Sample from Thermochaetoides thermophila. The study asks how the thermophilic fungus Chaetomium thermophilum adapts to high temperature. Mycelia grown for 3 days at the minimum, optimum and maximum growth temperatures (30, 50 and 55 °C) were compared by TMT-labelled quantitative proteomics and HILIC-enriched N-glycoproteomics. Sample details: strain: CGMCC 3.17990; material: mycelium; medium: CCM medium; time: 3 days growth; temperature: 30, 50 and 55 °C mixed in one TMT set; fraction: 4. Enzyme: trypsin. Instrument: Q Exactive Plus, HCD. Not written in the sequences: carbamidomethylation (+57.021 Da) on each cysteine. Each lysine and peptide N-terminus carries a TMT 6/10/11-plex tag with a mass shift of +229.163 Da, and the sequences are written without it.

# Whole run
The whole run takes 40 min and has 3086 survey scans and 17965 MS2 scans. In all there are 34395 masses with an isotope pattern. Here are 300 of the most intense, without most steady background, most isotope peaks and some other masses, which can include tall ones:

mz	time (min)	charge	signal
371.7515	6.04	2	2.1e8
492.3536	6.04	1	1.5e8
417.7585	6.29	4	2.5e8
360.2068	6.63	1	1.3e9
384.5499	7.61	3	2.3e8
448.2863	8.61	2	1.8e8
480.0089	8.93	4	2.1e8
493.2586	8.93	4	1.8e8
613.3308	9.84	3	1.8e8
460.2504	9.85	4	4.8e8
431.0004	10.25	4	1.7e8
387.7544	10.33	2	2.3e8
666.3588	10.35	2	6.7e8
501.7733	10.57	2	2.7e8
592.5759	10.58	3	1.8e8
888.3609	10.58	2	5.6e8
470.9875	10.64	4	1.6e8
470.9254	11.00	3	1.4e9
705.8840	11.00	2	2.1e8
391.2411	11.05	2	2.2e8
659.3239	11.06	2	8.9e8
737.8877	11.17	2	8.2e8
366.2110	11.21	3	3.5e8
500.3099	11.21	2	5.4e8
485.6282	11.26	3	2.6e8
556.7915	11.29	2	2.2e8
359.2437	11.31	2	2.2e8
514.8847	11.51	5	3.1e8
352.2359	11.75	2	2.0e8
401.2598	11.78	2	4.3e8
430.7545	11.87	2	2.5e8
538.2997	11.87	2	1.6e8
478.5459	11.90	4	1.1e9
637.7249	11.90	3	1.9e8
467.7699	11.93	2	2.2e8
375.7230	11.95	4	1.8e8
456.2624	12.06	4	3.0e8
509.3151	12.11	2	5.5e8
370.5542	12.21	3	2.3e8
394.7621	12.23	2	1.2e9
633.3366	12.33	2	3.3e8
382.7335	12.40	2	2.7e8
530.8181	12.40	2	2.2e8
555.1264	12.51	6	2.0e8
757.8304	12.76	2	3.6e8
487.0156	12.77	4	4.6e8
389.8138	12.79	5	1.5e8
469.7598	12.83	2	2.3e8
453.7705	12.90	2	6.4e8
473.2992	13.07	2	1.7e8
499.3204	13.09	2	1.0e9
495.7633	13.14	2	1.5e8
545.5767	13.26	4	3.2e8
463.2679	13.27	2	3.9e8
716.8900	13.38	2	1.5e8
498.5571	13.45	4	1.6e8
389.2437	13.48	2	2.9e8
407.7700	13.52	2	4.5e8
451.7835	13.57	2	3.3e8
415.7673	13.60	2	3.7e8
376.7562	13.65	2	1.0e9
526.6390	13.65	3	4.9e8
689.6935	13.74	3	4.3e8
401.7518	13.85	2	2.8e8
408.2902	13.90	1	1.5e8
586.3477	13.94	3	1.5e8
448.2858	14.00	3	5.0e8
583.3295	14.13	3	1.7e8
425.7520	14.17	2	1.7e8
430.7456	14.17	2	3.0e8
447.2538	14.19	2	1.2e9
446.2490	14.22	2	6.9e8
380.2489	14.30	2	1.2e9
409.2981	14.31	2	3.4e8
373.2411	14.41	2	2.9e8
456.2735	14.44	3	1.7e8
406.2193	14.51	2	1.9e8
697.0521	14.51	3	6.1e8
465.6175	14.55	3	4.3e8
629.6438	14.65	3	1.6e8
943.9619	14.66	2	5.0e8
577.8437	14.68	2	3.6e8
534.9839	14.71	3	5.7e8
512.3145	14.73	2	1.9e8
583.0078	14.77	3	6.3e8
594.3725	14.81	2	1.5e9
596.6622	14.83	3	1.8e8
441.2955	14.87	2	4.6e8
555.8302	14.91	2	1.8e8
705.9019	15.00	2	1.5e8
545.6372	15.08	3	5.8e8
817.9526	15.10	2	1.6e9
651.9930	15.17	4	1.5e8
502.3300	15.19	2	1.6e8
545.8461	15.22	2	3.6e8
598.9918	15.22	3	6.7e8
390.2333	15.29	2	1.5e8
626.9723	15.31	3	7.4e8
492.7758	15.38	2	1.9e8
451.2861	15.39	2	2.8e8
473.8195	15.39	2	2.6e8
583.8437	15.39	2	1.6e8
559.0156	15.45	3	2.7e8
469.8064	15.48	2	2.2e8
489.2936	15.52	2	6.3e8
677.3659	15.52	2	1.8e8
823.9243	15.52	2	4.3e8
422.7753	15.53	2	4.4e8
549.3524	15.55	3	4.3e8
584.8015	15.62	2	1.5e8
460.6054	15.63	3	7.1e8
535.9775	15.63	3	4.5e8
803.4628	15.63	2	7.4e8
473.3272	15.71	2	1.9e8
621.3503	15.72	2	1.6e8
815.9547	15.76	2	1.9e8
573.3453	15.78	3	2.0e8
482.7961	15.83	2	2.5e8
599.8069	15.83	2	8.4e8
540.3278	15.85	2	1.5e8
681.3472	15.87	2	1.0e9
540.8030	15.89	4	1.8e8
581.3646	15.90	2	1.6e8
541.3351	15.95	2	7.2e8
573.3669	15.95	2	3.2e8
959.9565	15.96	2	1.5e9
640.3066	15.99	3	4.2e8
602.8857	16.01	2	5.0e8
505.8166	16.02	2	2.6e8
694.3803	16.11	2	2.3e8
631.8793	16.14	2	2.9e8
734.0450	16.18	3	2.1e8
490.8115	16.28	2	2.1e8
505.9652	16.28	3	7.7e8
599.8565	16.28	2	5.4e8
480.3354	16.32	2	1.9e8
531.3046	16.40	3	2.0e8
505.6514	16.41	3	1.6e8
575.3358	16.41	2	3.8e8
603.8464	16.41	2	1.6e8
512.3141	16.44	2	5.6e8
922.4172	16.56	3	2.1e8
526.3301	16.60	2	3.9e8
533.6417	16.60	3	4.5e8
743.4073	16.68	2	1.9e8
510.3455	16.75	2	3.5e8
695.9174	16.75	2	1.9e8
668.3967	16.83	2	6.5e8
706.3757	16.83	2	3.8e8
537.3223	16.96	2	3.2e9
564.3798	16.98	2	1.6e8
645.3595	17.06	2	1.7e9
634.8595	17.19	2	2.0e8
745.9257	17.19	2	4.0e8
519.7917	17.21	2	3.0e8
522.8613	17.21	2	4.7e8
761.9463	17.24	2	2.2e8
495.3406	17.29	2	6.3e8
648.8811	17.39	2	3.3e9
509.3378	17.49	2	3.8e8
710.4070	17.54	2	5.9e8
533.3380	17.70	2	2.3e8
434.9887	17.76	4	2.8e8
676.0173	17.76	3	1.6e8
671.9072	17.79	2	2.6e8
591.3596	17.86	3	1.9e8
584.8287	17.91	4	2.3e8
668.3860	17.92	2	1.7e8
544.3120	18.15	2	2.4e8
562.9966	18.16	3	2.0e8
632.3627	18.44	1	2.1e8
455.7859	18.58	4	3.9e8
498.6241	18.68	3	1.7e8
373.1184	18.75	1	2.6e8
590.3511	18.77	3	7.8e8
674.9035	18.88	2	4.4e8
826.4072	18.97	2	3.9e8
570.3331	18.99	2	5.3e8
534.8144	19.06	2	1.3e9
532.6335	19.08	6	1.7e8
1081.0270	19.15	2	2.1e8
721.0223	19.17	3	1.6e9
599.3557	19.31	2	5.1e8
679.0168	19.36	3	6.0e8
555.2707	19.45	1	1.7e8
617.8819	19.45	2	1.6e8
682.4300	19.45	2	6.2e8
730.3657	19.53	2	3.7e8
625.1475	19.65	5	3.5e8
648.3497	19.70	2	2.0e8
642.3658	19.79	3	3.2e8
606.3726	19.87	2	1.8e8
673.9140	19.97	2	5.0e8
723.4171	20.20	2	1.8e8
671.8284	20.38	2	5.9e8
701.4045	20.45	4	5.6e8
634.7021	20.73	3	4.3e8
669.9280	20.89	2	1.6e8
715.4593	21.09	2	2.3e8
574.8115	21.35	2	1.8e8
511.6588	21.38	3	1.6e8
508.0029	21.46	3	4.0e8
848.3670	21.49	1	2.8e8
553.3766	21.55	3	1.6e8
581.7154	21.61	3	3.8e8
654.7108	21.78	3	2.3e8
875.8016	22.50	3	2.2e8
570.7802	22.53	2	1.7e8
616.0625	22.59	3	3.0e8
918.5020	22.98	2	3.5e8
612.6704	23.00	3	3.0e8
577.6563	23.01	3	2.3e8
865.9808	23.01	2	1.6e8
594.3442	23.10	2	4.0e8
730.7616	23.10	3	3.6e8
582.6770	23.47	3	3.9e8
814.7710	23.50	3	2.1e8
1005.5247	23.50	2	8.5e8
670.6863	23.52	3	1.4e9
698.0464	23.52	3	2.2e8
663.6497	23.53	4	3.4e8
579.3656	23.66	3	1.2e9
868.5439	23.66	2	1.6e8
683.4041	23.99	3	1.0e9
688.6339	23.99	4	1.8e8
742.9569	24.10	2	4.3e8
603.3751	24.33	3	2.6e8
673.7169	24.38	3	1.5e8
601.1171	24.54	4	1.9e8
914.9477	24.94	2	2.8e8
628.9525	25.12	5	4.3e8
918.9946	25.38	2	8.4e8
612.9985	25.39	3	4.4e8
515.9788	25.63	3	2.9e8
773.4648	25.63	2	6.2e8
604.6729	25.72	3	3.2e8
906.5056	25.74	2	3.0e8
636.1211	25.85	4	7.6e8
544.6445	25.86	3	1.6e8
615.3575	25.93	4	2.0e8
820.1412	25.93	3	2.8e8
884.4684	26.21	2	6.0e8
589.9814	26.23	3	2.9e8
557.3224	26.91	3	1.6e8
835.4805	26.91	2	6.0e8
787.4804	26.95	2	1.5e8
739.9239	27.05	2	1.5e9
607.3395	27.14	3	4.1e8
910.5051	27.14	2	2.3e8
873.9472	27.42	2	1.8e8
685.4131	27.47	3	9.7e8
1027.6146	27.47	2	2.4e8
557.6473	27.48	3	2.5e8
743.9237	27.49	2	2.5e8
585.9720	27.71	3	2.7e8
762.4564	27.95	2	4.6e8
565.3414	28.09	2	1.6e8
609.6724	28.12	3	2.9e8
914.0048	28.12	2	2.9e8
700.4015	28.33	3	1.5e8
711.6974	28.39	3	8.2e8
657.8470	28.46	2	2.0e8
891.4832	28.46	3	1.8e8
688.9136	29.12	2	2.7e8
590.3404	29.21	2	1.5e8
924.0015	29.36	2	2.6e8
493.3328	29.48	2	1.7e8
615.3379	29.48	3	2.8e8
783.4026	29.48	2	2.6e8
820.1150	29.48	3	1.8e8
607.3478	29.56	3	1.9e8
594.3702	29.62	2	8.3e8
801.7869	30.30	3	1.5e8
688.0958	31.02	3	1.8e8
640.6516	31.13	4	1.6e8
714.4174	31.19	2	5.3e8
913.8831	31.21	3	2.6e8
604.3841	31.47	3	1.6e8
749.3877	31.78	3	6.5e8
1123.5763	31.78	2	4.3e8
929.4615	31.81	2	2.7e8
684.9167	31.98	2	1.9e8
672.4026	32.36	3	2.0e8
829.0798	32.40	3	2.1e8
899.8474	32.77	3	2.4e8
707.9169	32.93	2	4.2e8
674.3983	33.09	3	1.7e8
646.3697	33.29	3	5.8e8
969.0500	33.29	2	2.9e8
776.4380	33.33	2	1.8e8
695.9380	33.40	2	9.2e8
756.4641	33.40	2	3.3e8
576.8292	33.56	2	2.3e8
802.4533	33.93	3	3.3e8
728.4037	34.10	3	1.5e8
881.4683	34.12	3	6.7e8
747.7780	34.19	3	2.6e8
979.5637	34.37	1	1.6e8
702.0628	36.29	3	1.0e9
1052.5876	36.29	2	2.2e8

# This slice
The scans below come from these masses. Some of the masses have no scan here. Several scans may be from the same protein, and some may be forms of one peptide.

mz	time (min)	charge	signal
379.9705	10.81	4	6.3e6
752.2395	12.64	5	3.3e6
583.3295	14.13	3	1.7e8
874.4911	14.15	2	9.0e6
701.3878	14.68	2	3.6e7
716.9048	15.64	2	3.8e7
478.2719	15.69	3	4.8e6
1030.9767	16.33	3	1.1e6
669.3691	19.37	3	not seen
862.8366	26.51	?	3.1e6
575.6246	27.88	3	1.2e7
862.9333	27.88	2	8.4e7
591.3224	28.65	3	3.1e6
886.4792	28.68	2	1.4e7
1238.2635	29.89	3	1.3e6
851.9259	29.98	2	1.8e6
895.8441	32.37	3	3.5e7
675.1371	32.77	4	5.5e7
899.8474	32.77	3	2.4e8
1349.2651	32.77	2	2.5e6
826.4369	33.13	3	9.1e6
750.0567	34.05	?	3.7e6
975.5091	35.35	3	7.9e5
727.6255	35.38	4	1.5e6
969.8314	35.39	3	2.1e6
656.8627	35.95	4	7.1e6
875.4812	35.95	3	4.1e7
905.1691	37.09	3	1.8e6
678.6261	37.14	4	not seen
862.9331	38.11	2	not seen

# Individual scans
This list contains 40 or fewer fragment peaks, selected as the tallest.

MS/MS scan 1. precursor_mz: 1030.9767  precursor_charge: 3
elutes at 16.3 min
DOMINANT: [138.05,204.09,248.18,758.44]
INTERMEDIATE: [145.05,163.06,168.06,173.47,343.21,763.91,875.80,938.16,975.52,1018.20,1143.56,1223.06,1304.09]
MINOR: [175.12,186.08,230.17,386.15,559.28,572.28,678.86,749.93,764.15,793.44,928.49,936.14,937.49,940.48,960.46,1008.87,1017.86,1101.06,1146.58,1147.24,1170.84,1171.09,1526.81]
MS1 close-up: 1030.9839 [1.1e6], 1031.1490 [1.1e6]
ID: unidentified

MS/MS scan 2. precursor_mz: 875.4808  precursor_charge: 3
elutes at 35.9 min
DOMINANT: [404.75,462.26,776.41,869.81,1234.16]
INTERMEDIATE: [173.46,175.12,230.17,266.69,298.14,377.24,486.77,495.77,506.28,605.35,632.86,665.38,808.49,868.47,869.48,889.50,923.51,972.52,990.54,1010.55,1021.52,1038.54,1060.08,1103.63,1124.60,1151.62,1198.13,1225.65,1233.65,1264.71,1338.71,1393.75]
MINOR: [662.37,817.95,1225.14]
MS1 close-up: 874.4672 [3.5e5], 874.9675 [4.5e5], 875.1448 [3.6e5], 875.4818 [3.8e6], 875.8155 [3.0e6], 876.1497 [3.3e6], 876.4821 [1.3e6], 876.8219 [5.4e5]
ID: FEVGNITLQELLDDFEKR
Confidence in the match: high
From: peptidylprolyl isomerase (CTHT_0030680, G0S447, Chaetomium thermophilum)
Peaks accounted for: 175.12 -> y1, 230.17 -> whole tag, 266.69 -> y2²⁺, 377.24 -> b1, 404.75 -> y4²⁺, 462.26 -> y5²⁺, 506.28 -> b2, 605.35 -> b3, 632.86 -> y8²⁺, 662.37 -> b4, 776.41 -> b5, 808.49 -> y4, 817.95 -> y11²⁺, 868.47 -> y12²⁺, 869.48 -> precursor-H2O³⁺, 869.81 -> precursor-NH3³⁺, 889.50 -> b6, 923.51 -> y5, 990.54 -> b7, 1010.55 -> y15²⁺, 1021.52 -> y6-NH3, 1038.54 -> y6, 1060.08 -> y16²⁺, 1103.63 -> b8, 1124.60 -> y17²⁺, 1151.62 -> y7, 1264.71 -> y8, 1393.75 -> y9

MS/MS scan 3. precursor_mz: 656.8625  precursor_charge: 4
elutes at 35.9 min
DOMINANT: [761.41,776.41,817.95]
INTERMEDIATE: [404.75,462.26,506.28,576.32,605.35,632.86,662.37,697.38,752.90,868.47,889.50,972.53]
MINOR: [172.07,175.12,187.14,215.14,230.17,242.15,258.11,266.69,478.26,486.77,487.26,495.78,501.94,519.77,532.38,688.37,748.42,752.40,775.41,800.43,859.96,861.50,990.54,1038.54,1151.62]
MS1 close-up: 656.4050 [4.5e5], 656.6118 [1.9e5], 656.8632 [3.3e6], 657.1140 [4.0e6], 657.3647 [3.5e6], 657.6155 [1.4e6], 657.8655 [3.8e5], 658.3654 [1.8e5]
Same neutral mass as scan 2, in a different charge state and at about the same time. The peaks in common include that scan's y2²⁺, y4²⁺, y5²⁺, y6, y7, y8²⁺, y11²⁺ and y12²⁺.
ID: FEVGNITLQELLDDFEKR
Confidence in the match: high
From: peptidylprolyl isomerase (CTHT_0030680, G0S447, Chaetomium thermophilum)
Peaks accounted for: 172.07 -> internal GN, 175.12 -> y1, 187.14 -> internal IT-CO, 215.14 -> internal IT, 230.17 -> whole tag, 242.15 -> internal LQ, 258.11 -> internal QE, 266.69 -> y2²⁺, 404.75 -> y4²⁺, 462.26 -> y5²⁺, 506.28 -> b2, 519.77 -> y6²⁺, 532.38 -> y2, 576.32 -> y7²⁺, 605.35 -> b3, 632.86 -> y8²⁺, 662.37 -> b4, 688.37 -> y9-H2O²⁺, 697.38 -> y9²⁺, 748.42 -> a5, 752.40 -> y10-H2O²⁺, 752.90 -> y10-NH3²⁺, 761.41 -> y10²⁺, 776.41 -> b5, 817.95 -> y11²⁺, 859.96 -> y12-NH3²⁺, 861.50 -> a6, 868.47 -> y12²⁺, 889.50 -> b6, 972.53 -> b7-H2O, 990.54 -> b7, 1038.54 -> y6, 1151.62 -> y7

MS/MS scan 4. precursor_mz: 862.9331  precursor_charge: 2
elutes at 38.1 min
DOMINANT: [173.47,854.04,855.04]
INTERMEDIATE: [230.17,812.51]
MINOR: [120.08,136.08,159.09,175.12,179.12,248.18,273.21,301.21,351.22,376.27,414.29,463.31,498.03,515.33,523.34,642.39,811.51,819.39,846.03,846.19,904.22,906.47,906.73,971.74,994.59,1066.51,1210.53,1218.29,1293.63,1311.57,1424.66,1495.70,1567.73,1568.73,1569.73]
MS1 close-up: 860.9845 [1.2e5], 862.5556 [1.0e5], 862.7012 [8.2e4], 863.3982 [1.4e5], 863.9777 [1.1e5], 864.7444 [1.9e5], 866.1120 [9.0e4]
ID: ALTFEDCVQWAR
Confidence in the match: high
From: peptidylprolyl isomerase (CTHT_0030680, G0S447, Chaetomium thermophilum)
Peaks accounted for: 120.08 -> imm. F, 159.09 -> imm. W, 175.12 -> y1, 230.17 -> whole tag, 273.21 -> a1, 301.21 -> b1, 414.29 -> b2, 515.33 -> b3, 819.39 -> y6, 906.47 -> b6, 1066.51 -> b7, 1210.53 -> y9, 1293.63 -> b9, 1311.57 -> y10, 1424.66 -> y11

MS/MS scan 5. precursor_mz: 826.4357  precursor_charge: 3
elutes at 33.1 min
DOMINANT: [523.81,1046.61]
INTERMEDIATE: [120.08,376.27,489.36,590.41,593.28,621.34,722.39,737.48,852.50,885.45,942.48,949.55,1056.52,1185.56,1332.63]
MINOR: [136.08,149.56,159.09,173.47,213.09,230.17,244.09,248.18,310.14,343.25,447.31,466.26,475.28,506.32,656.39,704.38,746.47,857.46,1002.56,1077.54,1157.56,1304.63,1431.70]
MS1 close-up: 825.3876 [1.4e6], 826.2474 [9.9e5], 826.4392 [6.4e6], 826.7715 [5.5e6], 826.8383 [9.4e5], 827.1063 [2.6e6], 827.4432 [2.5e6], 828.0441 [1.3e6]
ID: LYDTYGNEFVPPDFTIK
Confidence in the match: high
From: Fatty acid desaturase domain-containing protein (CTHT_0000240, G0RXS7, Chaetomium thermophilum)
Peaks accounted for: 120.08 -> imm. F, 136.08 -> imm. Y, 213.09 -> internal PD, 230.17 -> whole tag, 244.09 -> internal NE, 310.14 -> internal PPD, 343.25 -> b1, 376.27 -> y1, 475.28 -> y6²⁺, 489.36 -> y2, 506.32 -> b2, 523.81 -> y7²⁺, 590.41 -> y3, 621.34 -> b3, 704.38 -> b4-H2O, 722.39 -> b4, 737.48 -> y4, 852.50 -> y5, 857.46 -> a5, 885.45 -> b5, 942.48 -> b6, 949.55 -> y6, 1046.61 -> y7, 1056.52 -> b7, 1157.56 -> a8, 1185.56 -> b8, 1304.63 -> a9, 1332.63 -> b9, 1431.70 -> b10

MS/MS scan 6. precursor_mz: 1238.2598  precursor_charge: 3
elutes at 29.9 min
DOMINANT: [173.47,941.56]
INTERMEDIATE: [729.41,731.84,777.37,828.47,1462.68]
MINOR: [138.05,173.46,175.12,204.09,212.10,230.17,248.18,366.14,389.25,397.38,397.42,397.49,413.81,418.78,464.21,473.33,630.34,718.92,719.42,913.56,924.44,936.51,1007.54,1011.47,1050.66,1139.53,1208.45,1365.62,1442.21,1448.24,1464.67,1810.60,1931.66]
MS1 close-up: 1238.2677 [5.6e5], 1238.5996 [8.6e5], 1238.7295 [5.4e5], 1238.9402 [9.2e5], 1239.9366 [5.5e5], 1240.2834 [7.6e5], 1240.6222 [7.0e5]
ID: GNTQVVLPN[+0.9840]LTESYSSSQDPPEQSFPMCTIR
Confidence in the match: low
Other possibilities: GNTQVVLPNLTESYSSSQDPPEQSFPMCTIR with an M+1 precursor - very low; GNTQVVLPNLTESYSSSQ[+0.9840]DPPEQSFPMCTIR - very low
The extra dalton could be deamidation or an isotope peak.
From: peptidylprolyl isomerase (CTHT_0030680, G0S447, Chaetomium thermophilum)
Peaks accounted for (first sequence): 175.12 -> y1, 230.17 -> whole tag, 389.25 -> y3, 630.34 -> b4, 729.41 -> b5, 731.84 -> y12²⁺, 777.37 -> y6, 828.47 -> b6, 913.56 -> a7, 924.44 -> y7, 941.56 -> b7, 1011.47 -> y8, 1139.53 -> y9, 1365.62 -> y11, 1462.68 -> y12

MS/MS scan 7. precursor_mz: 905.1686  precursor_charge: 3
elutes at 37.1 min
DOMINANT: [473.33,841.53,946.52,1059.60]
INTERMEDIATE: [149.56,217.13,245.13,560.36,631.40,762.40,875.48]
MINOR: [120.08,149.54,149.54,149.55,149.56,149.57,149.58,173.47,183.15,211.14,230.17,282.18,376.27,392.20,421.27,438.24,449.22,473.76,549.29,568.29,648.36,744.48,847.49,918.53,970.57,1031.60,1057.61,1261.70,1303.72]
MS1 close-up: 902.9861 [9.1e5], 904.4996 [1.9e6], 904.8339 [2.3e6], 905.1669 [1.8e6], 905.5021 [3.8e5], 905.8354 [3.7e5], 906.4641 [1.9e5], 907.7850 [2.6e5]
ID: N[+0.9840]GFVNLALPFFGFSEPIASPK with an M+2 precursor
Confidence in the match: fairly high
From: peptidylprolyl isomerase (CTHT_0030680, G0S447, Chaetomium thermophilum)
Peaks accounted for: 120.08 -> imm. F, 183.15 -> internal LP-CO, 211.14 -> internal LP, 217.13 -> internal PF-CO, 230.17 -> whole tag, 245.13 -> internal PF, 282.18 -> internal ALP, 376.27 -> y1, 392.20 -> internal PFF, 421.27 -> y6²⁺, 449.22 -> internal PFFG, 473.33 -> y2, 549.29 -> b3, 560.36 -> y3, 631.40 -> y4, 648.36 -> b4, 744.48 -> y5, 762.40 -> b5, 841.53 -> y6, 847.49 -> a6, 875.48 -> b6, 946.52 -> b7, 970.57 -> y7, 1031.60 -> a8, 1057.61 -> y8, 1059.60 -> b8, 1261.70 -> y10, 1303.72 -> b10

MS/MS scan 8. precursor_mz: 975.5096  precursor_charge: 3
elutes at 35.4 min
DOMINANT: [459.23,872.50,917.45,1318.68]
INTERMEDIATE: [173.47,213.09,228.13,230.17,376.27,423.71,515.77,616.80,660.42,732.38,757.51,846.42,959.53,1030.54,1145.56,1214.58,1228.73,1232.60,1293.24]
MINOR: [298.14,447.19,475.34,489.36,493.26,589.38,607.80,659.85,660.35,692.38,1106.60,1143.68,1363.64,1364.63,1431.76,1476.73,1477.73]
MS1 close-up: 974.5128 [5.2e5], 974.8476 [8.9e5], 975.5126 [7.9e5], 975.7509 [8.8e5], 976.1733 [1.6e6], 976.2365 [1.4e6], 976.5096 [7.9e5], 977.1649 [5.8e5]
ID: QDYLNALDSMIIPDFSPDANVK
Confidence in the match: fairly high
From: peptidylprolyl isomerase (CTHT_0030680, G0S447, Chaetomium thermophilum)
Peaks accounted for: 213.09 -> internal PD, 228.13 -> internal LN, 230.17 -> whole tag, 376.27 -> y1, 447.19 -> internal LDSM, 475.34 -> y2, 589.38 -> y3, 659.85 -> y10²⁺, 660.35 -> y10²⁺ 13C, 660.42 -> y4, 732.38 -> b4-NH3, 846.42 -> b5-NH3, 872.50 -> y6, 917.45 -> b6-NH3, 959.53 -> y7, 1030.54 -> b7-NH3, 1106.60 -> y8, 1145.56 -> b8-NH3, 1232.60 -> b9-NH3, 1318.68 -> y10, 1363.64 -> b10-NH3, 1364.63 -> b10-NH3 13C, 1431.76 -> y11, 1476.73 -> b11-NH3, 1477.73 -> b11-NH3 13C

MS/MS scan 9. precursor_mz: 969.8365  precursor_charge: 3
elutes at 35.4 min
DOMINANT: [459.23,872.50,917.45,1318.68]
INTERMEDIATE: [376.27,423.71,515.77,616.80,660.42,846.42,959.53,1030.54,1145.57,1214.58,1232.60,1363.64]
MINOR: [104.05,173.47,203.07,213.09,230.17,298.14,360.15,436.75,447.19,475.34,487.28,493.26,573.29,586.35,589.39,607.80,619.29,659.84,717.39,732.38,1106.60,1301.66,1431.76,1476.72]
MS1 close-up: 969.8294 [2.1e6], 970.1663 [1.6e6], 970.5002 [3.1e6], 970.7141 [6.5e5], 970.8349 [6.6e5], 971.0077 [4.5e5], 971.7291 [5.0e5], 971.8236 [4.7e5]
ID: Q[-17.0265]DYLNALDSMIIPDFSPDANVK
Confidence in the match: low
From: peptidylprolyl isomerase (CTHT_0030680, G0S447, Chaetomium thermophilum), if the peptide is right
Peaks accounted for: 104.05 -> imm. M, 203.07 -> internal DS, 213.09 -> internal PD, 230.17 -> whole tag, 360.15 -> internal PDF, 376.27 -> y1, 436.75 -> y6²⁺, 447.19 -> internal LDSM, 475.34 -> y2, 589.39 -> y3, 619.29 -> b3, 659.84 -> y10²⁺, 660.42 -> y4, 732.38 -> b4, 846.42 -> b5, 872.50 -> y6, 917.45 -> b6, 959.53 -> y7, 1030.54 -> b7, 1106.60 -> y8, 1145.57 -> b8, 1214.58 -> b9-H2O, 1232.60 -> b9, 1301.66 -> y10-NH3, 1318.68 -> y10, 1363.64 -> b10, 1431.76 -> y11, 1476.72 -> b11

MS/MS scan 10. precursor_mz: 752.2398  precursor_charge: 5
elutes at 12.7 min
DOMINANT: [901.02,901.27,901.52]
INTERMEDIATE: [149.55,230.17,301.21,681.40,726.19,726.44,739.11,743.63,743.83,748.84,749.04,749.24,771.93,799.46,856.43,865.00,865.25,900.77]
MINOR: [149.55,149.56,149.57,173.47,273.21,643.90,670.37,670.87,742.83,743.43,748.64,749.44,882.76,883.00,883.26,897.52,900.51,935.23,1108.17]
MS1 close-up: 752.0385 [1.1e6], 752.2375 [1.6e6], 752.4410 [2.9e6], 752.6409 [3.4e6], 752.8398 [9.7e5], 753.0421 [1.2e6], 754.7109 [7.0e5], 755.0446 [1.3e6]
ID: APQQSDVTEKPTAQVKPAETTEKK
Confidence in the match: low
From: Ribosomal protein bL31m N-terminal domain-containing protein (CTHT_0068300, G0SH12, Chaetomium thermophilum), if the peptide is right
Peaks accounted for: 230.17 -> whole tag, 273.21 -> a1, 301.21 -> b1, 681.40 -> y8²⁺, 739.11 -> y14³⁺, 748.64 -> precursor-H2O⁵⁺, 748.84 -> precursor-NH3⁵⁺, 749.04 -> precursor-NH3⁵⁺ 13C, 749.24 -> precursor-NH3⁵⁺ 13C2, 749.44 -> precursor-NH3⁵⁺ 13C3, 771.93 -> b10²⁺, 799.46 -> b16³⁺, 856.43 -> b6, 1108.17 -> y14²⁺

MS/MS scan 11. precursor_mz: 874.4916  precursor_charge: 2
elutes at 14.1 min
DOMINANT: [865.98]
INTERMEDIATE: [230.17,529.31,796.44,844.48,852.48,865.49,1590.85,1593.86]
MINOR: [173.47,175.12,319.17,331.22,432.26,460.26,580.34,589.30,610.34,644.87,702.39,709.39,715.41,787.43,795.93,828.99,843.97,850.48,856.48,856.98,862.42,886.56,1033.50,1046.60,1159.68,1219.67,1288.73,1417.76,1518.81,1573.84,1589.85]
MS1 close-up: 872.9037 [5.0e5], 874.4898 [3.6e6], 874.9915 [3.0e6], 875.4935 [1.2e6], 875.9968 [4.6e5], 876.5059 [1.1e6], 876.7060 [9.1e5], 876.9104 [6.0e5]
ID: TEELCKPIGSR
Confidence in the match: high
From: peptidylprolyl isomerase (CTHT_0030680, G0S447, Chaetomium thermophilum)
Peaks accounted for: 175.12 -> y1, 230.17 -> whole tag, 319.17 -> y3, 331.22 -> b1, 460.26 -> b2, 529.31 -> y5, 580.34 -> y8²⁺, 589.30 -> b3, 610.34 -> b6²⁺, 644.87 -> y9²⁺, 702.39 -> b4, 709.39 -> y10²⁺, 715.41 -> b8²⁺, 787.43 -> b10²⁺, 862.42 -> b5, 865.49 -> precursor-H2O²⁺, 865.98 -> precursor-NH3²⁺, 886.56 -> y6, 1046.60 -> y7, 1159.68 -> y8, 1219.67 -> b6, 1288.73 -> y9, 1417.76 -> y10

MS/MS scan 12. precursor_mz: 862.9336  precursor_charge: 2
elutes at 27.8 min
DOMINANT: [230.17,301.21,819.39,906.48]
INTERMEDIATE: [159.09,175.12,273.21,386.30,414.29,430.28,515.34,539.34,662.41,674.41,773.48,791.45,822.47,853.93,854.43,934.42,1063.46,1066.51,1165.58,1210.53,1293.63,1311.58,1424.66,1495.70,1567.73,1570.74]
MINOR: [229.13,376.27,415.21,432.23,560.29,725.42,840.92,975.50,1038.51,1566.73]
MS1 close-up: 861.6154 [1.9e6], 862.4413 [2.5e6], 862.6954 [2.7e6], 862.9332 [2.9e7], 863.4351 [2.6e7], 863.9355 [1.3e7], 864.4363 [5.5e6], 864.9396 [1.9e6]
The same precursor as scan 4, but 10 min earlier. The peaks in common include scan 4's b6, b7, b9, y1, y6, y9, y10 and y11.
ID: ALTFEDCVQWAR
Confidence in the match: high
From: peptidylprolyl isomerase (CTHT_0030680, G0S447, Chaetomium thermophilum)
Peaks accounted for: 159.09 -> imm. W, 175.12 -> y1, 229.13 -> y2-NH3, 230.17 -> whole tag, 273.21 -> a1, 301.21 -> b1, 386.30 -> a2, 414.29 -> b2, 415.21 -> y3-NH3, 432.23 -> y3, 515.34 -> b3, 560.29 -> y4, 662.41 -> b4, 791.45 -> b5, 819.39 -> y6, 853.93 -> precursor-H2O²⁺, 854.43 -> precursor-NH3²⁺, 906.48 -> b6, 934.42 -> y7, 1038.51 -> a7, 1063.46 -> y8, 1066.51 -> b7, 1165.58 -> b8, 1210.53 -> y9, 1293.63 -> b9, 1311.58 -> y10, 1424.66 -> y11

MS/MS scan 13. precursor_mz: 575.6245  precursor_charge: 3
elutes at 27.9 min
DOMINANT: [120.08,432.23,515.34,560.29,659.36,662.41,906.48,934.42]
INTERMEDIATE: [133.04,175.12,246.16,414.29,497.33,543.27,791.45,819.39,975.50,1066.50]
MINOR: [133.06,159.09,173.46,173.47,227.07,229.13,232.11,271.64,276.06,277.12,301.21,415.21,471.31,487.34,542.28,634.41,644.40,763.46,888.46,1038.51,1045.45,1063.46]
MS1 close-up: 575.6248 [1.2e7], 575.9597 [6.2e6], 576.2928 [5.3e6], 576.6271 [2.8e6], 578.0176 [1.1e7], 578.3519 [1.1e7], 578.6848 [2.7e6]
The same neutral mass as scan 4, in a different charge state, but 10 min earlier. Recurring here: scan 4's b1, b2, b3, b6, b7, y1 and y6.
ID: ALTFEDCVQWAR
Confidence in the match: high
From: peptidylprolyl isomerase (CTHT_0030680, G0S447, Chaetomium thermophilum)
Peaks accounted for: 120.08 -> imm. F, 133.04 -> imm. C(cam), 159.09 -> imm. W, 175.12 -> y1, 229.13 -> y2-NH3, 246.16 -> y2, 276.06 -> internal DC, 277.12 -> internal FE, 301.21 -> b1, 414.29 -> b2, 415.21 -> y3-NH3, 432.23 -> y3, 487.34 -> a3, 497.33 -> b3-H2O, 515.34 -> b3, 542.28 -> y4-H2O, 543.27 -> y4-NH3, 560.29 -> y4, 634.41 -> a4, 644.40 -> b4-H2O, 659.36 -> y5, 662.41 -> b4, 763.46 -> a5, 791.45 -> b5, 819.39 -> y6, 888.46 -> b6-H2O, 906.48 -> b6, 934.42 -> y7, 1038.51 -> a7, 1045.45 -> y8-H2O, 1063.46 -> y8, 1066.50 -> b7

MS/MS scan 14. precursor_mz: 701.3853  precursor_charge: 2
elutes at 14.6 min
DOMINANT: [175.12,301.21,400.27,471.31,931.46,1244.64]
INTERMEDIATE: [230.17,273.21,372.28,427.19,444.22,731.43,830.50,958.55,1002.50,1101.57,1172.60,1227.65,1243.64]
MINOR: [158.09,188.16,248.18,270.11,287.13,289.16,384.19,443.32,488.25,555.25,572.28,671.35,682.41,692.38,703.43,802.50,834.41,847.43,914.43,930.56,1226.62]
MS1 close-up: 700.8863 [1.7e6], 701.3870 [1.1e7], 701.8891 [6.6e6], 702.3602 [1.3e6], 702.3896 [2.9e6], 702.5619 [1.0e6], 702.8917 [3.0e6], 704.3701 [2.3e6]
ID: AVAPYVQPGDR
Confidence in the match: high
From: Uncharacterized protein (CTHT_0069290, G0SHA3, Chaetomium thermophilum)
Peaks accounted for: 158.09 -> y1-NH3, 175.12 -> y1, 230.17 -> whole tag, 270.11 -> internal PGD, 273.21 -> a1, 301.21 -> b1, 372.28 -> a2, 400.27 -> b2, 427.19 -> y4-NH3, 443.32 -> a3, 444.22 -> y4, 471.31 -> b3, 488.25 -> internal PYVQ, 555.25 -> y5-NH3, 572.28 -> y5, 671.35 -> y6, 692.38 -> precursor-H2O²⁺, 703.43 -> a5, 731.43 -> b5, 802.50 -> a6, 830.50 -> b6, 834.41 -> y7, 914.43 -> y8-NH3, 930.56 -> a7, 931.46 -> y8, 958.55 -> b7, 1002.50 -> y9, 1101.57 -> y10, 1227.65 -> b10

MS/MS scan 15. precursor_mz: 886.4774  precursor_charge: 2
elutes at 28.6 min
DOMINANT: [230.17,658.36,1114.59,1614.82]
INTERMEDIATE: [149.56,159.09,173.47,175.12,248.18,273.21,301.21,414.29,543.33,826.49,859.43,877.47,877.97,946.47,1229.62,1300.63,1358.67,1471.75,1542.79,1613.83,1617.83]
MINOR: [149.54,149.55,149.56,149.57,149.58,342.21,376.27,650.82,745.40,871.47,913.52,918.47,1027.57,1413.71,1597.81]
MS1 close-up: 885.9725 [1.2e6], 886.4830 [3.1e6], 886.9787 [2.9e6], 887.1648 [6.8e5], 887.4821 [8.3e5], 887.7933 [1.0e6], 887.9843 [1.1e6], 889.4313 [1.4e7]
ID: ALEDSNSPAWLLAR
Confidence in the match: high
From: Uncharacterized protein (CTHT_0069290, G0SHA3, Chaetomium thermophilum)
Peaks accounted for: 159.09 -> imm. W, 175.12 -> y1, 230.17 -> whole tag, 273.21 -> a1, 301.21 -> b1, 342.21 -> y3-NH3, 414.29 -> b2, 543.33 -> b3, 658.36 -> b4, 745.40 -> b5, 826.49 -> y7, 859.43 -> b6, 877.47 -> precursor-H2O²⁺, 877.97 -> precursor-NH3²⁺, 913.52 -> y8, 918.47 -> a7, 946.47 -> b7, 1027.57 -> y9, 1229.62 -> y11, 1300.63 -> b10, 1358.67 -> y12, 1413.71 -> b11, 1471.75 -> y13

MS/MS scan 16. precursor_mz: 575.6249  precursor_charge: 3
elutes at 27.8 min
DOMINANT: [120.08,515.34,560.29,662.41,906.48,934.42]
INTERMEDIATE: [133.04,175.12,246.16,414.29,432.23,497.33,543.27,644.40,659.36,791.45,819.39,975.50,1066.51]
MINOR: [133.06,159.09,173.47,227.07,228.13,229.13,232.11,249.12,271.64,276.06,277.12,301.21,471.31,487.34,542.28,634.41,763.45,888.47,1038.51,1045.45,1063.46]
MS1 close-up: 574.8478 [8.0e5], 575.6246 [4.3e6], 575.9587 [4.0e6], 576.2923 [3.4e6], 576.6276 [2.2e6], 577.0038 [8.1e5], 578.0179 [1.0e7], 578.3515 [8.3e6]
The same neutral mass as scan 12, in a different charge state and at about the same time. Shared peaks include scan 12's b6, b7, y1, y3, y4, y6, y7 and y8.
ID: ALTFEDCVQWAR
Confidence in the match: high
From: peptidylprolyl isomerase (CTHT_0030680, G0S447, Chaetomium thermophilum)
Peaks accounted for: 120.08 -> imm. F, 133.04 -> imm. C(cam), 159.09 -> imm. W, 175.12 -> y1, 228.13 -> internal VQ, 229.13 -> y2-NH3, 246.16 -> y2, 249.12 -> internal TF, 276.06 -> internal DC, 277.12 -> internal FE, 301.21 -> b1, 414.29 -> b2, 432.23 -> y3, 487.34 -> a3, 497.33 -> b3-H2O, 515.34 -> b3, 542.28 -> y4-H2O, 543.27 -> y4-NH3, 560.29 -> y4, 634.41 -> a4, 644.40 -> b4-H2O, 659.36 -> y5, 662.41 -> b4, 763.45 -> a5, 791.45 -> b5, 819.39 -> y6, 888.47 -> b6-H2O, 906.48 -> b6, 934.42 -> y7, 1038.51 -> a7, 1045.45 -> y8-H2O, 1063.46 -> y8, 1066.51 -> b7

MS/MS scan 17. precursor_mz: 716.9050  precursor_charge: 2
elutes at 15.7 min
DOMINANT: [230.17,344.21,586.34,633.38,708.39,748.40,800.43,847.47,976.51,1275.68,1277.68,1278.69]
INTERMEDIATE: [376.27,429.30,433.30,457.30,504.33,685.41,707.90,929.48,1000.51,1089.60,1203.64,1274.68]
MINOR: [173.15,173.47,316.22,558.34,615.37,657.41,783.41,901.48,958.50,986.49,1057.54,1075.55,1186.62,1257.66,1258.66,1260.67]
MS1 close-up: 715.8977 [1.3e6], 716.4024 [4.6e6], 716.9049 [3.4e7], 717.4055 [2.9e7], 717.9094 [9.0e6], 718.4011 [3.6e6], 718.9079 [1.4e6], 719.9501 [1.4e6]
ID: NIEVDEAGK
Confidence in the match: high
From: Ribosomal protein bL31m N-terminal domain-containing protein (CTHT_0068300, G0SH12, Chaetomium thermophilum)
Peaks accounted for: 230.17 -> whole tag, 316.22 -> a1, 344.21 -> b1, 376.27 -> y1, 429.30 -> a2, 433.30 -> y2, 457.30 -> b2, 504.33 -> y3, 558.34 -> a3, 586.34 -> b3, 615.37 -> y4-H2O, 633.38 -> y4, 657.41 -> a4, 685.41 -> b4, 707.90 -> precursor-H2O²⁺, 708.39 -> precursor-NH3²⁺, 748.40 -> y5, 783.41 -> b5-NH3, 800.43 -> b5, 847.47 -> y6, 901.48 -> a6, 929.48 -> b6, 958.50 -> y7-H2O, 976.51 -> y7, 1000.51 -> b7, 1057.54 -> b8, 1089.60 -> y8

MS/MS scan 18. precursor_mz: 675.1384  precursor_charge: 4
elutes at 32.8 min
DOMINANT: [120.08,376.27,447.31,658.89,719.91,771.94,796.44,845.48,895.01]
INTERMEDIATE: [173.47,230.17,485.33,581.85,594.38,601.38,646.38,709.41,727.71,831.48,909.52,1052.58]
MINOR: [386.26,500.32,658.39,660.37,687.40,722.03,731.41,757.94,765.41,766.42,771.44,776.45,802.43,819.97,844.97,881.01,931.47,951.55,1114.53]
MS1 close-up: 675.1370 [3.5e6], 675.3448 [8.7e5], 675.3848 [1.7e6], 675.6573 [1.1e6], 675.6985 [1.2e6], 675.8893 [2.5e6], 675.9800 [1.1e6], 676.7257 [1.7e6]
ID: TISEAIKDPEFVISDFAK
Confidence in the match: high
From: peptidylprolyl isomerase (CTHT_0030680, G0S447, Chaetomium thermophilum)
Peaks accounted for: 120.08 -> imm. F, 230.17 -> whole tag, 376.27 -> y1, 447.31 -> y2, 594.38 -> y3, 601.38 -> b7²⁺, 658.89 -> b8²⁺, 660.37 -> b4, 709.41 -> y4, 731.41 -> b5, 771.94 -> b10²⁺, 796.44 -> y5, 845.48 -> b11²⁺, 895.01 -> b12²⁺, 909.52 -> y6, 951.55 -> b13²⁺, 1052.58 -> b15²⁺

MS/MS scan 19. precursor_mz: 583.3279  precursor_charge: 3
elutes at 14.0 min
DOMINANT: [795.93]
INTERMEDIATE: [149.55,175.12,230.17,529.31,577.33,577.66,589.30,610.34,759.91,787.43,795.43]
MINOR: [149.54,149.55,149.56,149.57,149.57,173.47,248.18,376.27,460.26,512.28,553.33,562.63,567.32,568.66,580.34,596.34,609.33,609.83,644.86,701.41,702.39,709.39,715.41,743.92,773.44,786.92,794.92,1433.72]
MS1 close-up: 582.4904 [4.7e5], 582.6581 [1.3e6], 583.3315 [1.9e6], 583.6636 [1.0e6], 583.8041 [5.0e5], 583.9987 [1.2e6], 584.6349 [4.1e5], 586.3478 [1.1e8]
The same neutral mass as scan 11, at another charge and at about the same time. Recurring here: that scan's b4, b6²⁺, b8²⁺, y1, y5, y8²⁺, y9²⁺ and y10²⁺.
ID: TEELCKPIGSR
Confidence in the match: high
From: peptidylprolyl isomerase (CTHT_0030680, G0S447, Chaetomium thermophilum)
Peaks accounted for: 175.12 -> y1, 230.17 -> whole tag, 460.26 -> b2, 512.28 -> y5-NH3, 529.31 -> y5, 577.33 -> precursor-H2O³⁺, 577.66 -> precursor-NH3³⁺, 580.34 -> y8²⁺, 589.30 -> b3, 610.34 -> b6²⁺, 644.86 -> y9²⁺, 702.39 -> b4, 709.39 -> y10²⁺, 715.41 -> b8²⁺, 743.92 -> b9²⁺

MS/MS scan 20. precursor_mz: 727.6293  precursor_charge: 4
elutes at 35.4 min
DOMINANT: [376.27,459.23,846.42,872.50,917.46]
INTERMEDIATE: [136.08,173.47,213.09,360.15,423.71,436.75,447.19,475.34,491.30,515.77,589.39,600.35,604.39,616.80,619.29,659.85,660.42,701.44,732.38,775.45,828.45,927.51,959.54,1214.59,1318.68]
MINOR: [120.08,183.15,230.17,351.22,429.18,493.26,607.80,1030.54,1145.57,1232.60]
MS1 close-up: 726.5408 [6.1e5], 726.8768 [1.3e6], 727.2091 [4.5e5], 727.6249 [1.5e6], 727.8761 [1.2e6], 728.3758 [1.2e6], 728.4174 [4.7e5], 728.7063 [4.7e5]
ID: Q[-17.0265]DYLNALDSMIIPDFSPDANVK
Confidence in the match: low
From: peptidylprolyl isomerase (CTHT_0030680, G0S447, Chaetomium thermophilum), if the peptide is right
Peaks accounted for: 120.08 -> imm. F, 136.08 -> imm. Y, 213.09 -> internal PD, 230.17 -> whole tag, 360.15 -> internal PDF, 376.27 -> y1, 436.75 -> y6²⁺, 447.19 -> internal LDSM, 475.34 -> y2, 589.39 -> y3, 619.29 -> b3, 659.85 -> y10²⁺, 660.42 -> y4, 732.38 -> b4, 775.45 -> y5, 846.42 -> b5, 872.50 -> y6, 917.46 -> b6, 959.54 -> y7, 1030.54 -> b7, 1145.57 -> b8, 1214.59 -> b9-H2O, 1232.60 -> b9, 1318.68 -> y10

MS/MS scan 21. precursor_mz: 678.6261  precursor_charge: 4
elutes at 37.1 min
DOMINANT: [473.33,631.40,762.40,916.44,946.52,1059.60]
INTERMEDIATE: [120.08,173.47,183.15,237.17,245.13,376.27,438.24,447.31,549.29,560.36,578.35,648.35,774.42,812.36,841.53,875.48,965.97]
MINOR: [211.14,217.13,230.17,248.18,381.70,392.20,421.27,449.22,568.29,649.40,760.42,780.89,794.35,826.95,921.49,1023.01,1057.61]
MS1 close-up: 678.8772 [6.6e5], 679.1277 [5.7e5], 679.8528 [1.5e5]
ID: N[+0.9840]GFVNLALPFFGFSEPIASPK
Confidence in the match: fairly high
From: peptidylprolyl isomerase (CTHT_0030680, G0S447, Chaetomium thermophilum)
Peaks accounted for: 120.08 -> imm. F, 183.15 -> internal LP-CO, 211.14 -> internal LP, 217.13 -> internal PF-CO, 230.17 -> whole tag, 237.17 -> y2²⁺, 245.13 -> internal PF, 376.27 -> y1, 392.20 -> internal PFF, 421.27 -> y6²⁺, 449.22 -> internal PFFG, 473.33 -> y2, 549.29 -> b3, 560.36 -> y3, 631.40 -> y4, 648.35 -> b4, 762.40 -> b5, 826.95 -> y13²⁺, 841.53 -> y6, 875.48 -> b6, 946.52 -> b7, 1057.61 -> y8, 1059.60 -> b8

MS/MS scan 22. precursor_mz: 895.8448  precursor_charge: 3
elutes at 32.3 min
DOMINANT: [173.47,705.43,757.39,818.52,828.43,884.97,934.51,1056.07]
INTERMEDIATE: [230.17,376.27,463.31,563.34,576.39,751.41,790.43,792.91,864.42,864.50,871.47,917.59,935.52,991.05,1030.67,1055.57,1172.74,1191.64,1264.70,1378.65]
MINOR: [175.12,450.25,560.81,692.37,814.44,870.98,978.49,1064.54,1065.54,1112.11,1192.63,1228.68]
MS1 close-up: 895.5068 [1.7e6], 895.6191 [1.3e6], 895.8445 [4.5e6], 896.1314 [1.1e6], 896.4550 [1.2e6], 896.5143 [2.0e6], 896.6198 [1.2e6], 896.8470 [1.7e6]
ID: GYLPRPLNEEDAALVLELSK
Confidence in the match: high
From: peptidylprolyl isomerase (CTHT_0030680, G0S447, Chaetomium thermophilum)
Peaks accounted for: 230.17 -> whole tag, 376.27 -> y1, 450.25 -> b2, 463.31 -> y2, 563.34 -> b3, 576.39 -> y3, 705.43 -> y4, 757.39 -> b11²⁺, 792.91 -> b12²⁺, 818.52 -> y5, 828.43 -> b13²⁺, 884.97 -> b14²⁺, 917.59 -> y6, 934.51 -> b15²⁺, 935.52 -> y15²⁺, 991.05 -> b16²⁺, 1030.67 -> y7, 1055.57 -> b17²⁺, 1056.07 -> b17²⁺ 13C, 1112.11 -> b18²⁺, 1172.74 -> y9

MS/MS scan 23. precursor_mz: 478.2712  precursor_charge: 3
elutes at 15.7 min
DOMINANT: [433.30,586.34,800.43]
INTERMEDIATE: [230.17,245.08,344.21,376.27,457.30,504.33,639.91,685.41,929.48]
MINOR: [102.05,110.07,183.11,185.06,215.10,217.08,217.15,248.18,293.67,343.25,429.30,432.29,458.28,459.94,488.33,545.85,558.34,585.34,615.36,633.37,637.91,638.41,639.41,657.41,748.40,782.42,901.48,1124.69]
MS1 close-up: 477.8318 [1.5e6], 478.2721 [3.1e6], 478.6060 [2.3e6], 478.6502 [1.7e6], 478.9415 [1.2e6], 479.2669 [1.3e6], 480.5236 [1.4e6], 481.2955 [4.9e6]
The same neutral mass as scan 17, at another charge and at about the same time. Shared peaks include scan 17's b4, b5, b6, y1, y2, y3, y4 and y5.
ID: NIEVDEAGK
Confidence in the match: high
From: Ribosomal protein bL31m N-terminal domain-containing protein (CTHT_0068300, G0SH12, Chaetomium thermophilum)
Peaks accounted for: 102.05 -> imm. E, 215.10 -> internal VD, 217.08 -> internal DE-CO, 217.15 -> y2²⁺, 230.17 -> whole tag, 245.08 -> internal DE, 344.21 -> b1, 376.27 -> y1, 429.30 -> a2, 433.30 -> y2, 457.30 -> b2, 504.33 -> y3, 558.34 -> a3, 586.34 -> b3, 615.36 -> y4-H2O, 633.37 -> y4, 657.41 -> a4, 685.41 -> b4, 748.40 -> y5, 782.42 -> b5-H2O, 800.43 -> b5, 901.48 -> a6, 929.48 -> b6

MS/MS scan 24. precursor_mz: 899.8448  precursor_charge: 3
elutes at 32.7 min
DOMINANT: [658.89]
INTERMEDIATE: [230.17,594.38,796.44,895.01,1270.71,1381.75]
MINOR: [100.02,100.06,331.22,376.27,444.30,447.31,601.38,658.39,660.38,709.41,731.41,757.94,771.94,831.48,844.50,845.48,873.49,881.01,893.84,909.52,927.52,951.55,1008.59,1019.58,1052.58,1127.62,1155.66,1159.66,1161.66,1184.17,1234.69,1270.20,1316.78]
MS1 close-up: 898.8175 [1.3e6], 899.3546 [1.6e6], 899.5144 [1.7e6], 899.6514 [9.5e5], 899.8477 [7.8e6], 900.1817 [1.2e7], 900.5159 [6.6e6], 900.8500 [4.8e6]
The same neutral mass as scan 18, at another charge and at about the same time. Recurring here: scan 18's b13²⁺, b15²⁺, y1, y2, y3, y4, y5 and y6.
ID: TISEAIKDPEFVISDFAK
Confidence in the match: high
From: peptidylprolyl isomerase (CTHT_0030680, G0S447, Chaetomium thermophilum)
Peaks accounted for: 230.17 -> whole tag, 331.22 -> b1, 376.27 -> y1, 444.30 -> b2, 447.31 -> y2, 594.38 -> y3, 601.38 -> b7²⁺, 658.89 -> b8²⁺, 660.38 -> b4, 709.41 -> y4, 731.41 -> b5, 771.94 -> b10²⁺, 796.44 -> y5, 844.50 -> b6, 845.48 -> b11²⁺, 893.84 -> precursor-H2O³⁺, 895.01 -> b12²⁺, 909.52 -> y6, 927.52 -> y12²⁺, 951.55 -> b13²⁺, 1008.59 -> y7, 1019.58 -> y14²⁺, 1052.58 -> b15²⁺, 1127.62 -> y16²⁺, 1155.66 -> y8, 1184.17 -> y17²⁺, 1316.78 -> b8, 1381.75 -> y10

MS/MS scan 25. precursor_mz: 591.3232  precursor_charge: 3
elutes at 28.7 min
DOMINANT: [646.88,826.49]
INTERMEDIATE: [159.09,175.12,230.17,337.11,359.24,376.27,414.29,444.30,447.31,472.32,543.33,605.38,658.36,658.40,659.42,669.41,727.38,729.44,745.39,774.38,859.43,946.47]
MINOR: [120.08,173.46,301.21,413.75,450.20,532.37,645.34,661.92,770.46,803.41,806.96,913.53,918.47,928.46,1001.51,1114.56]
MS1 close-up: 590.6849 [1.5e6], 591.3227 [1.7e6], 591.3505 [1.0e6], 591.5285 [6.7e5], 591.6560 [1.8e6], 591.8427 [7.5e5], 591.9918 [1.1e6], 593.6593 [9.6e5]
The same neutral mass as scan 15, at another charge and at about the same time. The peaks in common include that scan's b3, b4, b5, b6, b7, y1, y7 and y8.
ID: ALEDSNSPAWLLAR
Confidence in the match: high
From: Uncharacterized protein (CTHT_0069290, G0SHA3, Chaetomium thermophilum)
Peaks accounted for: 159.09 -> imm. W, 175.12 -> y1, 230.17 -> whole tag, 301.21 -> b1, 359.24 -> y3, 413.75 -> y7²⁺, 414.29 -> b2, 472.32 -> y4, 543.33 -> b3, 658.36 -> b4, 658.40 -> y5, 727.38 -> b5-H2O, 729.44 -> y6, 745.39 -> b5, 826.49 -> y7, 859.43 -> b6, 913.53 -> y8, 918.47 -> a7, 928.46 -> b7-H2O, 946.47 -> b7, 1114.56 -> b9

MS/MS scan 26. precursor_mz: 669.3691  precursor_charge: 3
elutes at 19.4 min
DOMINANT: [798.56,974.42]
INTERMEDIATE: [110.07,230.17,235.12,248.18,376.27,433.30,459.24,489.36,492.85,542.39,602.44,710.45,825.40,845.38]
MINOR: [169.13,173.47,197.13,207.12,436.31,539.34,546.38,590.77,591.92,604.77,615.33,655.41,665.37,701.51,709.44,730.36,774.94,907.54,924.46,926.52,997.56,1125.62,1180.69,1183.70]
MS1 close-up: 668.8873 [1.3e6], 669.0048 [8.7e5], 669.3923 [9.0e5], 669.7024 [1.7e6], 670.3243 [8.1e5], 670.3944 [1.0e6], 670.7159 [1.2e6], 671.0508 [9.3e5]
ID: NN[+0.9840]GVDDEPHPVLLK
Confidence in the match: fairly high
Other possibilities: N[+0.9840]NGVDDEPHPVLLK - very low
Too few site-determining ions to place the modification firmly.
From: Eliminates the production of nonsense-containing-like protein (CTHT_0062910, G0SE91, Chaetomium thermophilum)
Peaks accounted for (first sequence): 110.07 -> imm. H, 169.13 -> internal PV-CO, 197.13 -> internal PV, 207.12 -> internal PH-CO, 230.17 -> whole tag, 235.12 -> internal PH, 376.27 -> y1, 459.24 -> b2, 489.36 -> y2, 602.44 -> y3, 604.77 -> b9²⁺, 615.33 -> b4, 701.51 -> y4, 730.36 -> b5, 798.56 -> y5, 845.38 -> b6, 974.42 -> b7

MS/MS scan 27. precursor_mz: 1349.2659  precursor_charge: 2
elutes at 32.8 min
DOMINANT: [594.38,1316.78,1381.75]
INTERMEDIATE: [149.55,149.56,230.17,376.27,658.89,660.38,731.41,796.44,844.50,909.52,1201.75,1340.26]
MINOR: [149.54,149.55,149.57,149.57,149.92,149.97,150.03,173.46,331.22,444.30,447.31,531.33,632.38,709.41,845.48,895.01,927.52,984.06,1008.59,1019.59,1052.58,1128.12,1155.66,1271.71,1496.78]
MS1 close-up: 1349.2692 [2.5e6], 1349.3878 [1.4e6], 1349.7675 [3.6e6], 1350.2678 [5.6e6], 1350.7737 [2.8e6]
The same neutral mass as scan 24, in a different charge state and at about the same time. Shared peaks include scan 24's y4, y5, y6, y7, y8, y10, y12²⁺ and y14²⁺.
ID: TISEAIKDPEFVISDFAK
Confidence in the match: high
From: peptidylprolyl isomerase (CTHT_0030680, G0S447, Chaetomium thermophilum)
Peaks accounted for: 230.17 -> whole tag, 331.22 -> b1, 376.27 -> y1, 444.30 -> b2, 447.31 -> y2, 531.33 -> b3, 594.38 -> y3, 632.38 -> a4, 660.38 -> b4, 709.41 -> y4, 731.41 -> b5, 796.44 -> y5, 844.50 -> b6, 895.01 -> b12²⁺, 909.52 -> y6, 927.52 -> y12²⁺, 984.06 -> y13²⁺, 1008.59 -> y7, 1019.59 -> y14²⁺, 1052.58 -> b15²⁺, 1155.66 -> y8, 1201.75 -> b7, 1316.78 -> b8, 1340.26 -> precursor-H2O²⁺, 1381.75 -> y10, 1496.78 -> y11

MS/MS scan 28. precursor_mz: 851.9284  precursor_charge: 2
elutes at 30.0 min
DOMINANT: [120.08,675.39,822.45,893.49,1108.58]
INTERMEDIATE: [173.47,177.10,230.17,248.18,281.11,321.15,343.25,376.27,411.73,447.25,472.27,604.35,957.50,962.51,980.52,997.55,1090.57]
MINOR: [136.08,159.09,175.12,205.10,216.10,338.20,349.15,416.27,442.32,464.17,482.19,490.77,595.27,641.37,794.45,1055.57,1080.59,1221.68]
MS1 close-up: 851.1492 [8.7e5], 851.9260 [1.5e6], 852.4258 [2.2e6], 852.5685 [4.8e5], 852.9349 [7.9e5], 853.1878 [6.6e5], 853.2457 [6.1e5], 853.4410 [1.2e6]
ID: SVSTAFASQIGSGFD
Confidence in the match: high
From: Eliminates the production of nonsense-containing-like protein (CTHT_0062910, G0SE91, Chaetomium thermophilum)
Peaks accounted for: 120.08 -> imm. F, 177.10 -> internal GF-CO, 205.10 -> internal GF, 216.10 -> internal SQ, 230.17 -> whole tag, 281.11 -> y2, 349.15 -> internal GSGF, 416.27 -> b2, 464.17 -> y5-H2O, 482.19 -> y5, 595.27 -> y6, 604.35 -> b4, 675.39 -> b5, 794.45 -> a6, 822.45 -> b6, 893.49 -> b7, 962.51 -> b8-H2O, 980.52 -> b8, 1080.59 -> a9, 1090.57 -> b9-H2O, 1108.58 -> b9

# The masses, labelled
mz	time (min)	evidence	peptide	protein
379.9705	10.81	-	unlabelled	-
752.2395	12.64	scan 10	APQQSDVTEKPTAQVKPAETTEKK (uncertain)	Ribosomal protein bL31m N-terminal domain-containing protein (G0SH12), if the peptide is right
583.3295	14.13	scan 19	TEELCKPIGSR	peptidylprolyl isomerase (G0S447)
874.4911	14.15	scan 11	TEELCKPIGSR	peptidylprolyl isomerase (G0S447)
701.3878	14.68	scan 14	AVAPYVQPGDR	Uncharacterized protein (G0SHA3)
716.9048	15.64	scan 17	NIEVDEAGK	Ribosomal protein bL31m N-terminal domain-containing protein (G0SH12)
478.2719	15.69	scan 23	NIEVDEAGK	Ribosomal protein bL31m N-terminal domain-containing protein (G0SH12)
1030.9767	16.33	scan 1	unlabelled	-
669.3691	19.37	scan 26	NN[+0.9840]GVDDEPHPVLLK (site uncertain)	Eliminates the production of nonsense-containing-like protein (G0SE91)
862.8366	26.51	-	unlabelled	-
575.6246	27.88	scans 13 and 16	ALTFEDCVQWAR	peptidylprolyl isomerase (G0S447)
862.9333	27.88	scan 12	ALTFEDCVQWAR	peptidylprolyl isomerase (G0S447)
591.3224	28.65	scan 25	ALEDSNSPAWLLAR	Uncharacterized protein (G0SHA3)
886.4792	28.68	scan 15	ALEDSNSPAWLLAR	Uncharacterized protein (G0SHA3)
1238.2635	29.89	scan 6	GNTQVVLPN[+0.9840]LTESYSSSQDPPEQSFPMCTIR (uncertain)	peptidylprolyl isomerase (G0S447)
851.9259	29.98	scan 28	SVSTAFASQIGSGFD	Eliminates the production of nonsense-containing-like protein (G0SE91)
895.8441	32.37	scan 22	GYLPRPLNEEDAALVLELSK	peptidylprolyl isomerase (G0S447)
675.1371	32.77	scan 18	TISEAIKDPEFVISDFAK	peptidylprolyl isomerase (G0S447)
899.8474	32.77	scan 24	TISEAIKDPEFVISDFAK	peptidylprolyl isomerase (G0S447)
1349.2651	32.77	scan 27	TISEAIKDPEFVISDFAK	peptidylprolyl isomerase (G0S447)
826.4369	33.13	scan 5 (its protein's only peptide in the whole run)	LYDTYGNEFVPPDFTIK	Fatty acid desaturase domain-containing protein (G0RXS7) (rests on one peptide)
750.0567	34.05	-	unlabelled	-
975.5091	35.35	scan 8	QDYLNALDSMIIPDFSPDANVK	peptidylprolyl isomerase (G0S447)
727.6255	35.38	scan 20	Q[-17.0265]DYLNALDSMIIPDFSPDANVK (only a guess)	peptidylprolyl isomerase (G0S447), if the peptide is right
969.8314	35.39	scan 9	Q[-17.0265]DYLNALDSMIIPDFSPDANVK (only a guess)	peptidylprolyl isomerase (G0S447), if the peptide is right
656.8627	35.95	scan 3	FEVGNITLQELLDDFEKR	peptidylprolyl isomerase (G0S447)
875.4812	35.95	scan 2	FEVGNITLQELLDDFEKR	peptidylprolyl isomerase (G0S447)
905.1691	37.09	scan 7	N[+0.9840]GFVNLALPFFGFSEPIASPK with an M+2 precursor	peptidylprolyl isomerase (G0S447)
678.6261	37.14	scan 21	N[+0.9840]GFVNLALPFFGFSEPIASPK	peptidylprolyl isomerase (G0S447)
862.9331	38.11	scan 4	ALTFEDCVQWAR	peptidylprolyl isomerase (G0S447)

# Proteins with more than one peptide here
- Scans 2, 3, 4, 6, 7, 8, 11, 12, 13, 16, 18, 19, 21, 22, 24 and 27: 8 peptides of peptidylprolyl isomerase (CTHT_0030680, G0S447, Chaetomium thermophilum). These scans cover residues 429-446, 468-487, 560-570, 727-757, 821-832, 907-928, 1049-1069 and 1089-1106 of its 1181 residues. Scans 9 and 20 may belong here too.
- Scans 14, 15 and 25: 2 peptides of Uncharacterized protein (CTHT_0069290, G0SHA3, Chaetomium thermophilum). These scans cover residues 29-42 and 294-304 of its 479 residues.
- Scans 26 and 28: 2 peptides of Eliminates the production of nonsense-containing-like protein (CTHT_0062910, G0SE91, Chaetomium thermophilum). These scans cover residues 264-277 and 1084-1098 of its 1098 residues.